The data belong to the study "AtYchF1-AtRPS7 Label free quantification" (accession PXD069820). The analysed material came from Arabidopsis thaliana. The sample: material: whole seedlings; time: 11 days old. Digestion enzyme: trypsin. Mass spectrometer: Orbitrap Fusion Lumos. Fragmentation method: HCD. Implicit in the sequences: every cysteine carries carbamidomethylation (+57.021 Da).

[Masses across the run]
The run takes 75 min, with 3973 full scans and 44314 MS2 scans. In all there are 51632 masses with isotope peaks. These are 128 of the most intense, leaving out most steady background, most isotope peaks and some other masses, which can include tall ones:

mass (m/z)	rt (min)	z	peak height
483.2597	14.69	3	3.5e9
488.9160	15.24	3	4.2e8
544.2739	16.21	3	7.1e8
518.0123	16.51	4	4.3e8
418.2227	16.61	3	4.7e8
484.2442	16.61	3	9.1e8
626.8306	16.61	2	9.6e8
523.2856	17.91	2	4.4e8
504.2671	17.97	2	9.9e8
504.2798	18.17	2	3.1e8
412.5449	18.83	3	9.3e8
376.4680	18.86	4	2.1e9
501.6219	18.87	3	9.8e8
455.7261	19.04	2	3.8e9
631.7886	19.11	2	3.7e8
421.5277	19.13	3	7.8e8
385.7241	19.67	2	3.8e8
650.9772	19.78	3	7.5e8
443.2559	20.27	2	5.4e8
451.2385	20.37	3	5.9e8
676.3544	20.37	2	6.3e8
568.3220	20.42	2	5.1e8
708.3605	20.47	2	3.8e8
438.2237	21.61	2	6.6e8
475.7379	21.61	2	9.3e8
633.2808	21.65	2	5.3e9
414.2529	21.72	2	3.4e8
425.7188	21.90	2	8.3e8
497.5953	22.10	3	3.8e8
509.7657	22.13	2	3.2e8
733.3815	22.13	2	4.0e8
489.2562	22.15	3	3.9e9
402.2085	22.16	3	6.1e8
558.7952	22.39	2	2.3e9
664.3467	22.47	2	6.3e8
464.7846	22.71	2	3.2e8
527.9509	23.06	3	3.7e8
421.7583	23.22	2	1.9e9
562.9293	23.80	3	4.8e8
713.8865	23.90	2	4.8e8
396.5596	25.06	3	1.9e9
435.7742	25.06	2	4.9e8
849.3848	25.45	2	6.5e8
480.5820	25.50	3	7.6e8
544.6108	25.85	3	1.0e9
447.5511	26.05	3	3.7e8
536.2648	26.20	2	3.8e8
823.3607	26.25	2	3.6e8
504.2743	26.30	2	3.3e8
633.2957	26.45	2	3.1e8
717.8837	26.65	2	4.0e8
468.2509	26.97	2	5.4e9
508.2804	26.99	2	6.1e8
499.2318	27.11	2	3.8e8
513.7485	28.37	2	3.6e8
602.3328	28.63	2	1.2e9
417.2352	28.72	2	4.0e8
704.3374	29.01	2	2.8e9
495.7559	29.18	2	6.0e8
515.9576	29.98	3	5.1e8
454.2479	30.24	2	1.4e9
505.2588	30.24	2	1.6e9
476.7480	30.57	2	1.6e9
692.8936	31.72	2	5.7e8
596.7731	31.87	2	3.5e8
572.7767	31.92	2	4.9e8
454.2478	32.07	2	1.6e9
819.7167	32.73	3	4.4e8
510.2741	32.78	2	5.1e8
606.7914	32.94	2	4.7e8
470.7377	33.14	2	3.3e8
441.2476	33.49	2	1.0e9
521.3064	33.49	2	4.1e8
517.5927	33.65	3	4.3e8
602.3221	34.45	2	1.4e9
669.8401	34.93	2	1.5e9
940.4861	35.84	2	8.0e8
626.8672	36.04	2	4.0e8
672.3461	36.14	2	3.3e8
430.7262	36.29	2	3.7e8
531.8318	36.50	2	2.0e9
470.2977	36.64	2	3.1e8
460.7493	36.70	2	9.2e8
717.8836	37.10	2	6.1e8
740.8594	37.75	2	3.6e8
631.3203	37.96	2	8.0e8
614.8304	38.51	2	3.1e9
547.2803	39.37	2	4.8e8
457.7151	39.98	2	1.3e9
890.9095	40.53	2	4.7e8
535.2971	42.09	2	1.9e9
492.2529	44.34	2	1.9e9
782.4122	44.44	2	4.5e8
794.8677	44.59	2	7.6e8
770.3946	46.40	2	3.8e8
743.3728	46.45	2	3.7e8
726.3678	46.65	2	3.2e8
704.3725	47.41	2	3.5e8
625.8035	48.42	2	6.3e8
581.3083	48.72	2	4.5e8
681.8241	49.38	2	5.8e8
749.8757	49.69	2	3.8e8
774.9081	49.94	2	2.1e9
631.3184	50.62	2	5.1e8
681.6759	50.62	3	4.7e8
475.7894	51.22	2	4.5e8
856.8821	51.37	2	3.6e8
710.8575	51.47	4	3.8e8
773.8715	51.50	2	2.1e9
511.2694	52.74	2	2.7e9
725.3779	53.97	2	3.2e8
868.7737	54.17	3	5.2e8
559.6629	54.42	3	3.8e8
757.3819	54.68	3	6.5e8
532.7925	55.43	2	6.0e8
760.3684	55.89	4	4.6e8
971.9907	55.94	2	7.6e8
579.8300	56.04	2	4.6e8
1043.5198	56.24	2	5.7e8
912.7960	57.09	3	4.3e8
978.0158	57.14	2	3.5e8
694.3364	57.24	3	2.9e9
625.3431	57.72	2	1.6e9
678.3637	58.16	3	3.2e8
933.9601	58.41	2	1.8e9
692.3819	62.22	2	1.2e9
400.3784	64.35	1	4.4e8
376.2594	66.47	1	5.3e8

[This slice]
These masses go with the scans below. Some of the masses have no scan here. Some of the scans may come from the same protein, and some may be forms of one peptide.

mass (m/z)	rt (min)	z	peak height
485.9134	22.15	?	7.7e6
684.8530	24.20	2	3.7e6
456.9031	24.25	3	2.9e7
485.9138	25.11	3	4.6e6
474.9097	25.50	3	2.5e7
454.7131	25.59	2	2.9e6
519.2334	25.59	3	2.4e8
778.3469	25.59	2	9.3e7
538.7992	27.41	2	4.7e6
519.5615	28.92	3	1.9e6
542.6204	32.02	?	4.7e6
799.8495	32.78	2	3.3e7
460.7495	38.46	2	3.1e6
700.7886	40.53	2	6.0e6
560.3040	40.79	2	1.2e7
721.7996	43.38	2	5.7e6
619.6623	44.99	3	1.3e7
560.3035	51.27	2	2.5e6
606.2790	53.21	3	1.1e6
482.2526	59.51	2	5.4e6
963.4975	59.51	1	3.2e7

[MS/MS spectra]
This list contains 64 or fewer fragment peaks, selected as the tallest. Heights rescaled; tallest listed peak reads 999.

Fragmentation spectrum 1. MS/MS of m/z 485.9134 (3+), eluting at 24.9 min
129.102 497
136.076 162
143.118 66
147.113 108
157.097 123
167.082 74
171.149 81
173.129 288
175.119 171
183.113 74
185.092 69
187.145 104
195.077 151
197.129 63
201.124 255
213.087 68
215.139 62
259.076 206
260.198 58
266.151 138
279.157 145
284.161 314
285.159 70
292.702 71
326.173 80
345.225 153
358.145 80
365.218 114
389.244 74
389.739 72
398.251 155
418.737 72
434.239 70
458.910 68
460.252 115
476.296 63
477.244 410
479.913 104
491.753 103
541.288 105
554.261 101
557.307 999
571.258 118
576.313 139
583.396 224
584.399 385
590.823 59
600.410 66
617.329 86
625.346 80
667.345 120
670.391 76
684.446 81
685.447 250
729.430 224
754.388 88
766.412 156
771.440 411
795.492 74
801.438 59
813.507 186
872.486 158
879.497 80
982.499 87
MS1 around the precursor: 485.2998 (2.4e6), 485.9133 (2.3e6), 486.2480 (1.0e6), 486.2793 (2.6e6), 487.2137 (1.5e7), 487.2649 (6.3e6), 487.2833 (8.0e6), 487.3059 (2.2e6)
Shortlist:
#1 QM(ox)VVDIEGHVNKA 99%
Source protein: AT4G23670 protein (At4g23670, Q9SUR0)
Marked peaks:
y2-17: 201.124
b2-17: 259.076
b5-18: 571.258
y10^2: 541.288
p-18^3: 479.913
y9^2: 491.753
b10-17^2: 554.261
y7: 754.388
y9: 982.499
y6: 625.346
b3-17: 358.145
y8^2: 434.239
y11^2: 590.823
Likely co-fragmented peptide: STVHEIVLVGGSTR/3 at m/z 485.60, with y1 175.119, y5 477.244, y6 576.313, b6 667.345, b7 766.412, b8 879.497

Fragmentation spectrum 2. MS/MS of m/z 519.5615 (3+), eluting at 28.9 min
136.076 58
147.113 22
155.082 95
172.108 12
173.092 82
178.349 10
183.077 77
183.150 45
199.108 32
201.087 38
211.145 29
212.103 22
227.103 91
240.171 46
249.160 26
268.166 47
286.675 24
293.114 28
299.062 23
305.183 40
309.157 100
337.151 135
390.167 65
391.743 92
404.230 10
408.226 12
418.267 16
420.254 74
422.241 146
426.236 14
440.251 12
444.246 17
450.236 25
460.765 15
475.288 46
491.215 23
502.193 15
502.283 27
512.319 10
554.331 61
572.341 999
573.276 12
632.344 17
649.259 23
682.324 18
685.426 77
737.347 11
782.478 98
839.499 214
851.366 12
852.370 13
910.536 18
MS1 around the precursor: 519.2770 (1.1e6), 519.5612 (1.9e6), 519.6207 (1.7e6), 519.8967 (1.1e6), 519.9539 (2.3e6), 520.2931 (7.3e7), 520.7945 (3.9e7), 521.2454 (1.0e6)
Shortlist:
#1 RN(deam)DDFPEPSGYMK 30%
#2 something else 70%
Source protein: AT4G23670 protein (At4g23670, Q9SUR0), if the peptide is right
Marked peaks:
immonium Y: 136.076
b5: 649.259
y1: 147.113
y6: 682.324
b4: 502.193

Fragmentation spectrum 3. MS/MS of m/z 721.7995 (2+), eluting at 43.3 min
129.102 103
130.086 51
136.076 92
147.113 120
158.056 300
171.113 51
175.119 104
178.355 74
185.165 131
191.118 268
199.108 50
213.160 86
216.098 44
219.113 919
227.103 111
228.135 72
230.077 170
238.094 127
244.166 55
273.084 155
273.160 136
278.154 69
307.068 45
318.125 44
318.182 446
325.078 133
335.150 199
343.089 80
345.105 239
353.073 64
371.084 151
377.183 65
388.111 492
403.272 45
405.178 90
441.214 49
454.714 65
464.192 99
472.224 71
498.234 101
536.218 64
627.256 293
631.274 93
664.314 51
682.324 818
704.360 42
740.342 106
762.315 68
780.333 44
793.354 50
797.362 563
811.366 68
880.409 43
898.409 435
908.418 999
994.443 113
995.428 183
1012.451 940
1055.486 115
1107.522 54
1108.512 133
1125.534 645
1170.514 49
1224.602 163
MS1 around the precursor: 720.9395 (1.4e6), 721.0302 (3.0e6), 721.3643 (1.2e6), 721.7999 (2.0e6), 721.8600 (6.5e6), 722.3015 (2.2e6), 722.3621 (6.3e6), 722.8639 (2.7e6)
Shortlist:
#1 (carb)-NDDFPEPSGYMK 85%
#2 something else 15%
Source protein: AT4G23670 protein (At4g23670, Q9SUR0)
Marked peaks:
y8: 908.418
y6: 682.324
b3: 388.111
b1: 158.056
b2: 273.084
b3-17: 371.084
y1: 147.113
y9: 1055.486
y1-18: 129.102
y4: 498.234
int. PEPSGY: 631.274
immonium Y: 136.076
int. PSGY: 405.178
y2: 278.154
y7: 811.366
y8^2: 454.714
int. PSGYM: 536.218
y6-18: 664.314
y1-17: 130.086
y7-18: 793.354
y3: 441.214
y10: 1170.514

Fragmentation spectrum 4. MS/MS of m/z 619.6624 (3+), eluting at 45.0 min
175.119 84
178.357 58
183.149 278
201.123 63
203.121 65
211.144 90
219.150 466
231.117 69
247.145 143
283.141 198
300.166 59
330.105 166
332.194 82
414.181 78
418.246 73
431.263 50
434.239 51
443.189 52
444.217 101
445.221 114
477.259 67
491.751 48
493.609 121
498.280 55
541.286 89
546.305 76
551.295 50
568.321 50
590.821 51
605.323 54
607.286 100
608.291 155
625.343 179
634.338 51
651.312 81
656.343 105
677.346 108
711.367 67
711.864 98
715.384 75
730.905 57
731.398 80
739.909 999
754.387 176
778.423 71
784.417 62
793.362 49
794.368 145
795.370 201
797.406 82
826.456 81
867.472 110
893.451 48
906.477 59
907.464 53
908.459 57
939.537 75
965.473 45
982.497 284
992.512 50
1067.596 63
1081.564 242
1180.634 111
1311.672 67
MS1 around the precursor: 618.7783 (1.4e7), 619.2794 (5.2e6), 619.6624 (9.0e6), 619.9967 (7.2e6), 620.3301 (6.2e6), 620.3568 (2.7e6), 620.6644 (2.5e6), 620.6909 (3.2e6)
Against scan 1, the neutral mass is about 401.25 Da heavier. The peaks in common include scan 1's y6, y7, y8^2, y9, y9^2, y10^2 and y11^2.
Shortlist:
#1 FVK(carb)QMVVDIEGHVNKA 85%
#2 (carb)-FVKQMVVDIEGHVNKA 5%
Positional isomers that this scan does not fully resolve.
Source protein: AT4G23670 protein (At4g23670, Q9SUR0)
Marked peaks (first sequence):
a2: 219.150
y9: 982.497
y10: 1081.564
y6: 625.343
y7: 754.387
b2: 247.145
y11: 1180.634
y8: 867.472
b5: 677.346
y12^2: 656.343
y13-17^2: 711.864
y10^2: 541.286
y3: 332.194
y14-17^2: 797.406
b4: 546.305
b3: 418.246
int. MV: 231.117
y12: 1311.672
y13-18^2: 711.367
int. MV-28: 203.121
y2-17: 201.123
int. K(carb)Q: 300.166
y11^2: 590.821
y8^2: 434.239
y5: 568.321
y5-17: 551.295
y4: 431.263
y9^2: 491.751
y9-17: 965.473

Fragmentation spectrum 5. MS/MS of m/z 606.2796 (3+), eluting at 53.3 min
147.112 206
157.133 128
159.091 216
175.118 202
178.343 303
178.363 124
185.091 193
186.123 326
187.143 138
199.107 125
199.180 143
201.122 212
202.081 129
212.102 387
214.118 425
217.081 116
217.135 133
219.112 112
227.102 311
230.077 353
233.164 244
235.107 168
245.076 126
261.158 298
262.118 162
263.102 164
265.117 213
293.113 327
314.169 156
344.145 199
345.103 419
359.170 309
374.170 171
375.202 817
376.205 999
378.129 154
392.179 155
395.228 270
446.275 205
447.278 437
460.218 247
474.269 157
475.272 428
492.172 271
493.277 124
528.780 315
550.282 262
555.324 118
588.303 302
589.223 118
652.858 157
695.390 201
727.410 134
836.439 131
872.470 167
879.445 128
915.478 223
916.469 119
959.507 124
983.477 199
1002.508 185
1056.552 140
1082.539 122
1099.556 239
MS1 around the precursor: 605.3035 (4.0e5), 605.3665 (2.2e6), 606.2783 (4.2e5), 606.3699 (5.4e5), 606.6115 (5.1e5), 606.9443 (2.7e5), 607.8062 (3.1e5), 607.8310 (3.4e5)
Shortlist:
#1 NDDFPEPSGYMK(carb)FVK 70%
#2 NDDFPEPSGYMKFVK(carb) 20%
Positional isomers that this scan does not fully resolve.
Source protein: AT4G23670 protein (At4g23670, Q9SUR0)
Marked peaks (first sequence):
b3: 345.103
b2: 230.077
b4: 492.172
y9^2: 550.282
y9: 1099.556
y7: 915.478
y1: 147.112
y5: 695.390
y8: 1002.508
a2: 202.081
y9-17: 1082.539
b5: 589.223

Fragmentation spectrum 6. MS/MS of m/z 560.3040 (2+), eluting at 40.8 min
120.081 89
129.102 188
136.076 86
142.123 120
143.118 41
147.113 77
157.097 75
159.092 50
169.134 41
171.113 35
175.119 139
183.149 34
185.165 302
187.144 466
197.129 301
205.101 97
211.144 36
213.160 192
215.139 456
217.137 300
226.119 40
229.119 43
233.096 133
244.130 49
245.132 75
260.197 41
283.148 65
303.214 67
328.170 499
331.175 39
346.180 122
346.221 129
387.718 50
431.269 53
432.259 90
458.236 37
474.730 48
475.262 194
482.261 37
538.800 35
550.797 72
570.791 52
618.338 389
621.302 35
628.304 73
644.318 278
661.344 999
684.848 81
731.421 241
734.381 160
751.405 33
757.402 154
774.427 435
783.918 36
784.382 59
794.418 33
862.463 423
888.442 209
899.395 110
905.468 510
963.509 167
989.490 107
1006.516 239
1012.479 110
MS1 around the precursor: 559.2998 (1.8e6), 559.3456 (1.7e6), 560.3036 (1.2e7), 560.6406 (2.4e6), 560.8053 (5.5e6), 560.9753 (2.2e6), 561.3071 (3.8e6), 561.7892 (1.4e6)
Shortlist:
#1 ITMIWEK(carb)R 90%
Source protein: AT4G23670 protein (At4g23670, Q9SUR0)
Marked peaks:
y4: 661.344
y6: 905.468
b3-18: 328.170
a2: 187.144
b2: 215.139
y5: 774.427
b2-18: 197.129
int. MI-28: 217.137
y4-17: 644.318
y7: 1006.516
y6-17: 888.442
y3: 475.262
y5-17: 757.402
y1: 175.119
int. TM: 233.096
y2: 346.221
b3: 346.180
y7-17: 989.490
int. TM-28: 205.101
int. MI: 245.132
y5^2: 387.718
immonium W: 159.092
y4^2: 331.175
y3-17: 458.236

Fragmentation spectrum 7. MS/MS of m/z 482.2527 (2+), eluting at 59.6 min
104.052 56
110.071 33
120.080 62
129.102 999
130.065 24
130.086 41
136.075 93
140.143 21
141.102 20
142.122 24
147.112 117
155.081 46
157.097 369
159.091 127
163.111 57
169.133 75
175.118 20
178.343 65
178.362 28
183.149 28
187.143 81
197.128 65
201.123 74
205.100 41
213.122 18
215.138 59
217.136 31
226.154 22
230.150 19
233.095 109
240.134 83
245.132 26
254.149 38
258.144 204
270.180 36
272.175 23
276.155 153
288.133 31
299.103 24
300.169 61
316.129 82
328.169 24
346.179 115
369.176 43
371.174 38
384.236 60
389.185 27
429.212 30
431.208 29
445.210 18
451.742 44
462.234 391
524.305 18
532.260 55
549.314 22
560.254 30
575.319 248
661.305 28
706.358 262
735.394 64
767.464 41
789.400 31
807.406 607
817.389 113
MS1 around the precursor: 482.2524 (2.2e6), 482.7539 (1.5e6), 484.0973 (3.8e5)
Shortlist:
#1 (carb)-ITMIWEK 85%
#2 something else 15%
Source protein: AT4G23670 protein (At4g23670, Q9SUR0) (or a close relative)
Marked peaks:
a1: 129.102
y6: 807.406
y3: 462.234
b1: 157.097
y5: 706.358
y4: 575.319
b2: 258.144
y2: 276.155
immonium W: 159.091
y1: 147.112
int. TMI: 346.179
b6: 817.389
int. TM: 233.095
b2-18: 240.134
int. WE: 316.129
int. IW: 300.169
immonium M: 104.052
int. TMIW: 532.260
int. TM-28: 205.100
y1-17: 130.086
b3-18: 371.174
int. MI-28: 217.136
y6-18: 789.400
int. WE-28: 288.133
int. MIWE: 560.254
int. IWE: 429.212
int. MIW: 431.208
b3: 389.185
int. MI: 245.132
int. TMI-18: 328.169
int. IW-28: 272.175
a2: 230.150
y3-17: 445.210

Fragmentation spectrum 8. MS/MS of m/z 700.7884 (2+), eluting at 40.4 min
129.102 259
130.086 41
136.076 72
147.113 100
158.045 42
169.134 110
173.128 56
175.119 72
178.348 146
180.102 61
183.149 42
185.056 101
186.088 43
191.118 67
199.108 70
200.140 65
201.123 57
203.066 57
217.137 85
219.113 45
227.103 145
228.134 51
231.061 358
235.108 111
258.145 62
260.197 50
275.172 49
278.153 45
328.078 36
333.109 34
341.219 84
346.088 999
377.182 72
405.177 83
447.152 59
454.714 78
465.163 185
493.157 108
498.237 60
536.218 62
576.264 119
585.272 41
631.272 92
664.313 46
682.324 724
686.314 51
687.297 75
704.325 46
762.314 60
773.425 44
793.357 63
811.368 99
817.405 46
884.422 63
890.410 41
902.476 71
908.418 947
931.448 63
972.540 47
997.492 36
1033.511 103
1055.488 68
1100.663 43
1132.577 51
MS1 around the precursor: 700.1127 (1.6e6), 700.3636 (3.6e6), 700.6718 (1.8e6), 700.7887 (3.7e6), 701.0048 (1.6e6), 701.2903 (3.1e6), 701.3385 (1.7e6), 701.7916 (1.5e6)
Compared with scan 3, the neutral mass is about 42.02 Da lighter. Shared peaks include that scan's y1, y2, y4, y6, y7, y8, y8^2 and y9. Moved by the same mass: scan 3's b2 to 231.061, b3 to 346.088.
Shortlist:
#1 N(deam)DDFPEPSGYMK 98%
Source protein: AT4G23670 protein (At4g23670, Q9SUR0)
Marked peaks:
b3: 346.088
y8: 908.418
y6: 682.324
b2: 231.061
y1-18: 129.102
a4: 465.163
int. PE: 227.103
b4: 493.157
y1: 147.113
y7: 811.368
int. PEPSGY: 631.272
int. PSGY: 405.177
y8^2: 454.714
immonium Y: 136.076
int. PE-28: 199.108
y9: 1055.488
y7-18: 793.357
int. PSGYM: 536.218
y4: 498.237
a2: 203.066
y6-18: 664.313
y2: 278.153
y8-18: 890.410
y1-17: 130.086
y5: 585.272
b3-18: 328.078

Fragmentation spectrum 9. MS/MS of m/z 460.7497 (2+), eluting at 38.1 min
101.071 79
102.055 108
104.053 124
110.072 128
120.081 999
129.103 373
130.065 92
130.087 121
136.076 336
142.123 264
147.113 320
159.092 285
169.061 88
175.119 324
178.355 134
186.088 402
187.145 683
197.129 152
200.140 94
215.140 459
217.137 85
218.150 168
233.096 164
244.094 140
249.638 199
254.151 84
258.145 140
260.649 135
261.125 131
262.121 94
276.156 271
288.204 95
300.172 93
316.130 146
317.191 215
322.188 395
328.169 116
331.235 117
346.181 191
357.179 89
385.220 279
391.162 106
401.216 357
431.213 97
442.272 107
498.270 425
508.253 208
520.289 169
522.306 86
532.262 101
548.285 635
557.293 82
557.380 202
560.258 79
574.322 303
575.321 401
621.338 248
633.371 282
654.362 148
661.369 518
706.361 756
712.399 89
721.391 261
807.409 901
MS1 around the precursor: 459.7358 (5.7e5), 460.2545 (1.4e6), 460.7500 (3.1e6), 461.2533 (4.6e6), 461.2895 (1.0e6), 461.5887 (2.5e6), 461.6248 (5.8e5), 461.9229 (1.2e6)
Relative to scan 7, the neutral mass is about 43.01 Da lighter. Recurring here: scan 7's y1, y2, y4, y5 and y6. Moved by the same mass: that scan's b2 to 215.140, b3 to 346.181.
Shortlist:
#1 ITMIWEK 98%
Source protein: AT4G23670 protein (At4g23670, Q9SUR0) (or a close relative)
Marked peaks:
y6: 807.409
y5: 706.361
a2: 187.145
b2: 215.140
y4: 575.321
y1-18: 129.103
y1: 147.113
immonium W: 159.092
y2: 276.156
b3: 346.181
b2-18: 197.129
y2-18: 258.145
immonium M: 104.053
y1-17: 130.087
b3-18: 328.169
immonium E: 102.055
int. TMIW: 532.262
int. MIW: 431.213
int. MIWE: 560.258

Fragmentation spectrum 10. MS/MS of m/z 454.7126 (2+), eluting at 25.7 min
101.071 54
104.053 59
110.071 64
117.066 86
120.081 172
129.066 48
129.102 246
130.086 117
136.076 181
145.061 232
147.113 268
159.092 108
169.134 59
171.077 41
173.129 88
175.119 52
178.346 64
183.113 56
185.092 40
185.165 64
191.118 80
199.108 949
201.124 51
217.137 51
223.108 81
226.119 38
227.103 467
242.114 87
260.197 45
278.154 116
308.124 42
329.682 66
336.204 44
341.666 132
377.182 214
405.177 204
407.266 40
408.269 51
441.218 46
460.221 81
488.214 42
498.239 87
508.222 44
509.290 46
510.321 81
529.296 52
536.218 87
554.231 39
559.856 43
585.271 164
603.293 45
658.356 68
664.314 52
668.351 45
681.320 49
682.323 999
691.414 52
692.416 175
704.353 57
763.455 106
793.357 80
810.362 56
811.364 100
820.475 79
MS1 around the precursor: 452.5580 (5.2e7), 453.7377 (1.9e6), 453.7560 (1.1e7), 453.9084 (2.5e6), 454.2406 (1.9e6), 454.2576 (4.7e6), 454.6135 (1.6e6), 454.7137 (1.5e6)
Compared with scan 8, this peptide measures about 492.15 Da lighter. The peaks in common include that scan's y1, y2, y4, y5, y6 and y7.
Shortlist:
#1 PEPSGYMK 99%
Source protein: AT4G23670 protein (At4g23670, Q9SUR0)
Marked peaks:
y6: 682.323
a2: 199.108
b2: 227.103
y1: 147.113
y1-18: 129.102
int. SG: 145.061
int. PSGY: 405.177
immonium Y: 136.076
y5: 585.271
y6^2: 341.666
y1-17: 130.086
y2: 278.154
y7: 811.364
y4: 498.239
int. PSG: 242.114
int. PSGYM: 536.218
int. SG-28: 117.066
y7-18: 793.357
immonium M: 104.053
y6-18: 664.314
y3: 441.218
int. SGY: 308.124
int. PS: 185.092

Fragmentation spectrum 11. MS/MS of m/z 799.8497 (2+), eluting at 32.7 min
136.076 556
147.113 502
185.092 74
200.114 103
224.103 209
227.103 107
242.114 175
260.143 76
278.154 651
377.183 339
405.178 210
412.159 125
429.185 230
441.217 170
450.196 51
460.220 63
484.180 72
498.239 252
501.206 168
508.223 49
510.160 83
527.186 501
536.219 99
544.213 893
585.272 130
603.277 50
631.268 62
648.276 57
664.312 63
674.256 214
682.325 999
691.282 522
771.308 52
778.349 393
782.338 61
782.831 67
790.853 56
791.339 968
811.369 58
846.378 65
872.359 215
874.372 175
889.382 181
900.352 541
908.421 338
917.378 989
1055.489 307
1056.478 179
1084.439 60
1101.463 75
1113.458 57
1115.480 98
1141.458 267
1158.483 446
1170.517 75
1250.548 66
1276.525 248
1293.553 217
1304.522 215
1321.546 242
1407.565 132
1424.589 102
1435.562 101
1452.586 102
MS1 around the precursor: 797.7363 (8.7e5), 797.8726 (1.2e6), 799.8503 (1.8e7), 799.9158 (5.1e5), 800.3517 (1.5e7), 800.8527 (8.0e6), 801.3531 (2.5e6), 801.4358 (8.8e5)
Relative to scan 3, this peptide measures about 156.10 Da heavier. Shared peaks include that scan's y2, y3, y4, y6, y7, y8, y9 and y10. Shifted by that mass: that scan's b2 to 429.185 (b3 here), b3 to 544.213 (b4 here).
Shortlist:
#1 (carb)-RNDDFPEPSGYMK 90%
Source protein: AT4G23670 protein (At4g23670, Q9SUR0)
Marked peaks:
y6: 682.325
b7: 917.378
p-17^2: 791.339
b4: 544.213
y2: 278.154
immonium Y: 136.076
b7-17: 900.352
b5: 691.282
y1: 147.113
b4-17: 527.186
b10: 1158.483
y8: 908.421
y9: 1055.489
b10-17: 1141.458
y4: 498.239
b11: 1321.546
b3: 429.185
a11: 1293.553
b11-17: 1304.522
b5-17: 674.256
int. PSGY: 405.178
int. PSG-18: 224.103
a7: 889.382
int. PSG: 242.114
y3: 441.217
y5: 585.272
b3-17: 412.159
int. PE: 227.103
b1: 200.114
a12: 1424.589
b12: 1452.586
b12-17: 1435.562
int. PSGYM: 536.219
y2-18: 260.143
b9: 1101.463
y10: 1170.517
int. PS: 185.092
y6-18: 664.312
b9-17: 1084.439
y7: 811.369
b6-17: 771.308

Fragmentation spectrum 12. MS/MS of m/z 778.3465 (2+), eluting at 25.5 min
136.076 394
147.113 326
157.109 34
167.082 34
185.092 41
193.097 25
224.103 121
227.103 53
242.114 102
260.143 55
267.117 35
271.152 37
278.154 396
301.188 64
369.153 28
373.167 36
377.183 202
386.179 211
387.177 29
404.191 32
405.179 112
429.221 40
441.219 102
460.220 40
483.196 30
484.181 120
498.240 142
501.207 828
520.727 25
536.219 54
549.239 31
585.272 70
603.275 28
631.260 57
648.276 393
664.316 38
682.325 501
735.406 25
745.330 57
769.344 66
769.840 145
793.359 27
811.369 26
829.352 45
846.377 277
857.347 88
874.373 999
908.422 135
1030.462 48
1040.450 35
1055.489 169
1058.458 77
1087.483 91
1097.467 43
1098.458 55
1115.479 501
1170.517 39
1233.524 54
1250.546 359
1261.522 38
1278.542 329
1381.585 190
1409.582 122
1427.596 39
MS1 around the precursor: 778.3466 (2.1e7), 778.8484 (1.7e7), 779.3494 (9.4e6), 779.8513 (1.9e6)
Relative to scan 11, this peptide measures about 43.01 Da lighter. Recurring here: scan 11's y3, y4, y5, y6, y7, y8, y9 and y10. Shifted by that mass: scan 11's b3 to 386.179, b4 to 501.207, b5 to 648.276, b7 to 874.373, b9 to 1058.458.
Shortlist:
#1 RNDDFPEPSGYMK 99%
Source protein: AT4G23670 protein (At4g23670, Q9SUR0)
Marked peaks:
b7: 874.373
b4: 501.207
y6: 682.325
b10: 1115.479
y2: 278.154
immonium Y: 136.076
b5: 648.276
a11: 1250.546
b11: 1278.542
y1: 147.113
a7: 846.377
b3: 386.179
y12-18: 1381.585
y9: 1055.489
p-17^2: 769.840
y4: 498.240
y8: 908.422
b12: 1409.582
int. PSG-18: 224.103
b4-17: 484.181
int. PSGY: 405.179
int. PSG: 242.114
y3: 441.219
a10: 1087.483
b7-17: 857.347
b9: 1058.458
y5: 585.272
p-18^2: 769.344
b6: 745.330
b11-17^2: 631.260
y2-18: 260.143
b10-17: 1098.458
int. PSGYM: 536.219
int. PE: 227.103
a9: 1030.462
b10-18: 1097.467
int. PS: 185.092
y10: 1170.517
y6-18: 664.316
b11-17: 1261.522
b2: 271.152
b6^2: 373.167
b9-18: 1040.450
int. PS-18: 167.082
b10-18^2: 549.239
b4-18: 483.196
b3-17: 369.153
y7-18: 793.359
y7: 811.369
b9-18^2: 520.727

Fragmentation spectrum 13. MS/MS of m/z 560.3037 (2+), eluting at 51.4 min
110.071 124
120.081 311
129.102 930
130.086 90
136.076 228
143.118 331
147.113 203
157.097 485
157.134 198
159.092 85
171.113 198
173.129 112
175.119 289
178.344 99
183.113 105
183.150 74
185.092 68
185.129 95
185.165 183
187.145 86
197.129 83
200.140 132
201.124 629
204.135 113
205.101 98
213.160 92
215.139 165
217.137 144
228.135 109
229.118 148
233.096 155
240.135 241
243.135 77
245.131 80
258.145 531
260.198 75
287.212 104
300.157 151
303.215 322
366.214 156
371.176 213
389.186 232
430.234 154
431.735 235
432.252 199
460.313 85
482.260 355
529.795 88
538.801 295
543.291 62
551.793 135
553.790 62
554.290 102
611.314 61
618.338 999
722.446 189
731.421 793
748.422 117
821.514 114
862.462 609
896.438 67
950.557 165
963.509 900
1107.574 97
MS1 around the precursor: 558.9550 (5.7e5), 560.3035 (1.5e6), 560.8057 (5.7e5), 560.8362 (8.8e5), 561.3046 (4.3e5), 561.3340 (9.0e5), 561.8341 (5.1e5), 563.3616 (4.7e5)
Compared with scan 7, this peptide measures about 156.10 Da heavier. Shared peaks include that scan's b1, b2 and b3. Moved by the same mass: scan 7's y1 to 303.215 (y2 here), y3 to 618.338 (y4 here), y4 to 731.421 (y5 here), y5 to 862.462 (y6 here), y6 to 963.509 (y7 here).
Shortlist:
#1 (carb)-ITMIWEKR 90%
Source protein: AT4G23670 protein (At4g23670, Q9SUR0)
Marked peaks:
y4: 618.338
a1: 129.102
y7: 963.509
y5: 731.421
y6: 862.462
b2: 258.145
b1: 157.097
y7^2: 482.260
y2: 303.215
y1: 175.119
b2-18: 240.135
y6^2: 431.735
b3: 389.186
b3-18: 371.176
y5^2: 366.214
int. TM: 233.096
int. MI-28: 217.137
p-17^2: 551.793
int. TM-28: 205.101
immonium W: 159.092
int. MI: 245.131

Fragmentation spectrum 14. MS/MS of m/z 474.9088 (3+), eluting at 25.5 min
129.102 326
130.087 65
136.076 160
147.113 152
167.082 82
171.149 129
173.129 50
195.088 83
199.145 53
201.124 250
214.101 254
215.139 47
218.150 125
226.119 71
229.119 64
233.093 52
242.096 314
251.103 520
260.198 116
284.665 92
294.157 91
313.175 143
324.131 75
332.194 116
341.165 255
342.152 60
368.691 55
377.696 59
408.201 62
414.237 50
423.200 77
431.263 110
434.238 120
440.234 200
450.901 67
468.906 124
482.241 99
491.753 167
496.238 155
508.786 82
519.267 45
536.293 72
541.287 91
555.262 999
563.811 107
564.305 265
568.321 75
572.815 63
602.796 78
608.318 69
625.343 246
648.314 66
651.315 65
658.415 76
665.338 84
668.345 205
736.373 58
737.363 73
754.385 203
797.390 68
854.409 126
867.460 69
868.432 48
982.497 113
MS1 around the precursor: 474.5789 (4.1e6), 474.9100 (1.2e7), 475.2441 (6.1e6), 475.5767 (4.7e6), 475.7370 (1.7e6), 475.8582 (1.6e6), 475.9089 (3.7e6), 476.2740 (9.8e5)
Compared with scan 1, the neutral mass is about 33.01 Da lighter. Shared peaks include that scan's y6, y7, y8^2, y9, y9^2 and y10^2.
Shortlist:
#1 (pyro)-QMVVDIEGHVNKA 99%
Source protein: AT4G23670 protein (At4g23670, Q9SUR0)
Marked peaks:
y2-17: 201.124
y6: 625.343
y7: 754.385
y9^2: 491.753
y6^2: 313.175
y2: 218.150
p-18^3: 468.906
y8^2: 434.238
y3: 332.194
y9: 982.497
y4: 431.263
y5^2: 284.665
y10^2: 541.287
int. GHV: 294.157
int. EGHV: 423.200
y5: 568.321
int. EGH: 324.131
y7-17: 737.363
y6-17: 608.318
b6-18: 651.315
int. GHVN: 408.201
b3: 342.152
y7^2: 377.696
y7-18: 736.373
y7-18^2: 368.691
y4-17: 414.237

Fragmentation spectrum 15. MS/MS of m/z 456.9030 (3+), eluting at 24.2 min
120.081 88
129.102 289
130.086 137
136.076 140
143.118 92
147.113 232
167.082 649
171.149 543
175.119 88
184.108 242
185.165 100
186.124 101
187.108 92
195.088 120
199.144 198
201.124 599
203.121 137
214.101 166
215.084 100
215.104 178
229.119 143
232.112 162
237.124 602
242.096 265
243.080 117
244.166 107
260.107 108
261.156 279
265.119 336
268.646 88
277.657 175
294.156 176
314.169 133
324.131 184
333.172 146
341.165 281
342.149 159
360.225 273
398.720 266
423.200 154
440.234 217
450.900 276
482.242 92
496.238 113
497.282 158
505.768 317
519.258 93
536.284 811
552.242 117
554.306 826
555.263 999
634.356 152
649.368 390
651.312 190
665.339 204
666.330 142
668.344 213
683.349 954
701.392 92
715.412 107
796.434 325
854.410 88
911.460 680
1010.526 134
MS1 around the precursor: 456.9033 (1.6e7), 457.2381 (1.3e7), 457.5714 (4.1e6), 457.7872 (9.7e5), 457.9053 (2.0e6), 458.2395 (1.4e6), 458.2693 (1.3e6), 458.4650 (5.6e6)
Shortlist:
#1 QMVVDIEGHVNK 99%
Source protein: AT4G23670 protein (At4g23670, Q9SUR0)
Marked peaks:
b5-18: 555.263
y6: 683.349
y5: 554.306
y8: 911.460
int. DI-28: 201.124
int. VV-28: 171.149
y7: 796.434
y9^2: 505.768
y1-18: 129.102
b3-18: 341.165
y2: 261.156
p-18^3: 450.900
y3: 360.225
y7^2: 398.720
b2-18: 242.096
y1: 147.113
b4-18: 440.234
b6-18: 668.344
y6-18: 665.339
int. VV: 199.144
int. EGH: 324.131
int. VD: 215.104
int. GHV: 294.156
y5^2: 277.657
a2: 232.112
b3-17: 342.149
y4: 497.282
int. EGHV: 423.200
y6-18^2: 333.172
int. DI: 229.119
y1-17: 130.086
y9: 1010.526
int. GH: 195.088
b2-17: 243.080
b9-18^2: 496.238
b2: 260.107
int. VD-28: 187.108
b8-18: 854.410

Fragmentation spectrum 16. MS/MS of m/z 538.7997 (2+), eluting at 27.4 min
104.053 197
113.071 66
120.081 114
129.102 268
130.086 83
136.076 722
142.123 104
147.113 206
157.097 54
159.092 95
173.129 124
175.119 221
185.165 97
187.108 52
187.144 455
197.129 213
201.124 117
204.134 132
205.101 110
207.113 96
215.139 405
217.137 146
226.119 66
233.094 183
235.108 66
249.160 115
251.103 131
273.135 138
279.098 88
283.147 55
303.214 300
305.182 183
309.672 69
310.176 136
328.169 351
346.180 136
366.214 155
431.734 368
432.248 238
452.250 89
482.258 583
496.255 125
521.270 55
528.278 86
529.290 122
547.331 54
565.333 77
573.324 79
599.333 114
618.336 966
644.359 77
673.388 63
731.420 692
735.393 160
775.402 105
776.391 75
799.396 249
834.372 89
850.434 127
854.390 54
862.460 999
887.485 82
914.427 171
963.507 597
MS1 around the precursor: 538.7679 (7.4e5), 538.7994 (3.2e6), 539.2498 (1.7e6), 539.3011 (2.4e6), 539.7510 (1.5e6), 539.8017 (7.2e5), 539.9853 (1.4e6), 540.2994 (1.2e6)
Against scan 13, this peptide measures about 43.01 Da lighter. The peaks in common include that scan's y2, y4, y5, y5^2, y6, y6^2, y7 and y7^2. Shifted by that mass: that scan's b2 to 215.139, b3 to 346.180.
Shortlist:
#1 ITMIWEKR 99%
Source protein: AT4G23670 protein (At4g23670, Q9SUR0)
Marked peaks:
y6: 862.460
y4: 618.336
y5: 731.420
y7: 963.507
y7^2: 482.258
a2: 187.144
b2: 215.139
y6^2: 431.734
b3-18: 328.169
y2: 303.214
y1: 175.119
b2-18: 197.129
immonium M: 104.053
int. TM: 233.094
y5^2: 366.214
b3: 346.180
int. TM-28: 205.101
immonium W: 159.092
y4^2: 309.672

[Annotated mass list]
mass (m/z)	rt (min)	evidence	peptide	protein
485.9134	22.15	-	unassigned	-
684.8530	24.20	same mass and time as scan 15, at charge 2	QMVVDIEGHVNK	AT4G23670 protein (Q9SUR0)
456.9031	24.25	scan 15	QMVVDIEGHVNK	AT4G23670 protein (Q9SUR0)
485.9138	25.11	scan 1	QM(ox)VVDIEGHVNKA	AT4G23670 protein (Q9SUR0)
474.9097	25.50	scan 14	(pyro)-QMVVDIEGHVNKA	AT4G23670 protein (Q9SUR0)
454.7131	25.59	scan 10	PEPSGYMK	AT4G23670 protein (Q9SUR0)
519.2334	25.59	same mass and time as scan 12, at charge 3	RNDDFPEPSGYMK	AT4G23670 protein (Q9SUR0)
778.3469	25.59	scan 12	RNDDFPEPSGYMK	AT4G23670 protein (Q9SUR0)
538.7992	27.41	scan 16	ITMIWEKR	AT4G23670 protein (Q9SUR0)
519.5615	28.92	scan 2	RN(deam)DDFPEPSGYMK (only a guess)	AT4G23670 protein (Q9SUR0), if the peptide is right
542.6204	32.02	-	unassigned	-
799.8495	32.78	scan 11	(carb)-RNDDFPEPSGYMK	AT4G23670 protein (Q9SUR0)
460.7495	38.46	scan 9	ITMIWEK	AT4G23670 protein (Q9SUR0) (or a close relative)
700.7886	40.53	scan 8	N(deam)DDFPEPSGYMK	AT4G23670 protein (Q9SUR0)
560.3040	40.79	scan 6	ITMIWEK(carb)R	AT4G23670 protein (Q9SUR0)
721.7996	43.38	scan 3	(carb)-NDDFPEPSGYMK	AT4G23670 protein (Q9SUR0)
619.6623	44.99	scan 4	FVK(carb)QMVVDIEGHVNKA (site uncertain)	AT4G23670 protein (Q9SUR0)
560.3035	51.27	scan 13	(carb)-ITMIWEKR	AT4G23670 protein (Q9SUR0)
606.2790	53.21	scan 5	NDDFPEPSGYMK(carb)FVK (site uncertain)	AT4G23670 protein (Q9SUR0)
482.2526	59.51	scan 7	(carb)-ITMIWEK	AT4G23670 protein (Q9SUR0) (or a close relative)
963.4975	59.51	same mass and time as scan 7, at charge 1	(carb)-ITMIWEK	AT4G23670 protein (Q9SUR0) (or a close relative)

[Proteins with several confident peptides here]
- Scans 1, 3, 4, 5, 6, 7, 8, 9, 10, 11, 12, 13, 14, 15 and 16: 9 peptides of AT4G23670 protein (At4g23670, Q9SUR0). These scans cover residues 116-151 of its 151 residues. 1 of the peptides could also come from a close relative. Scan 2 may belong here too.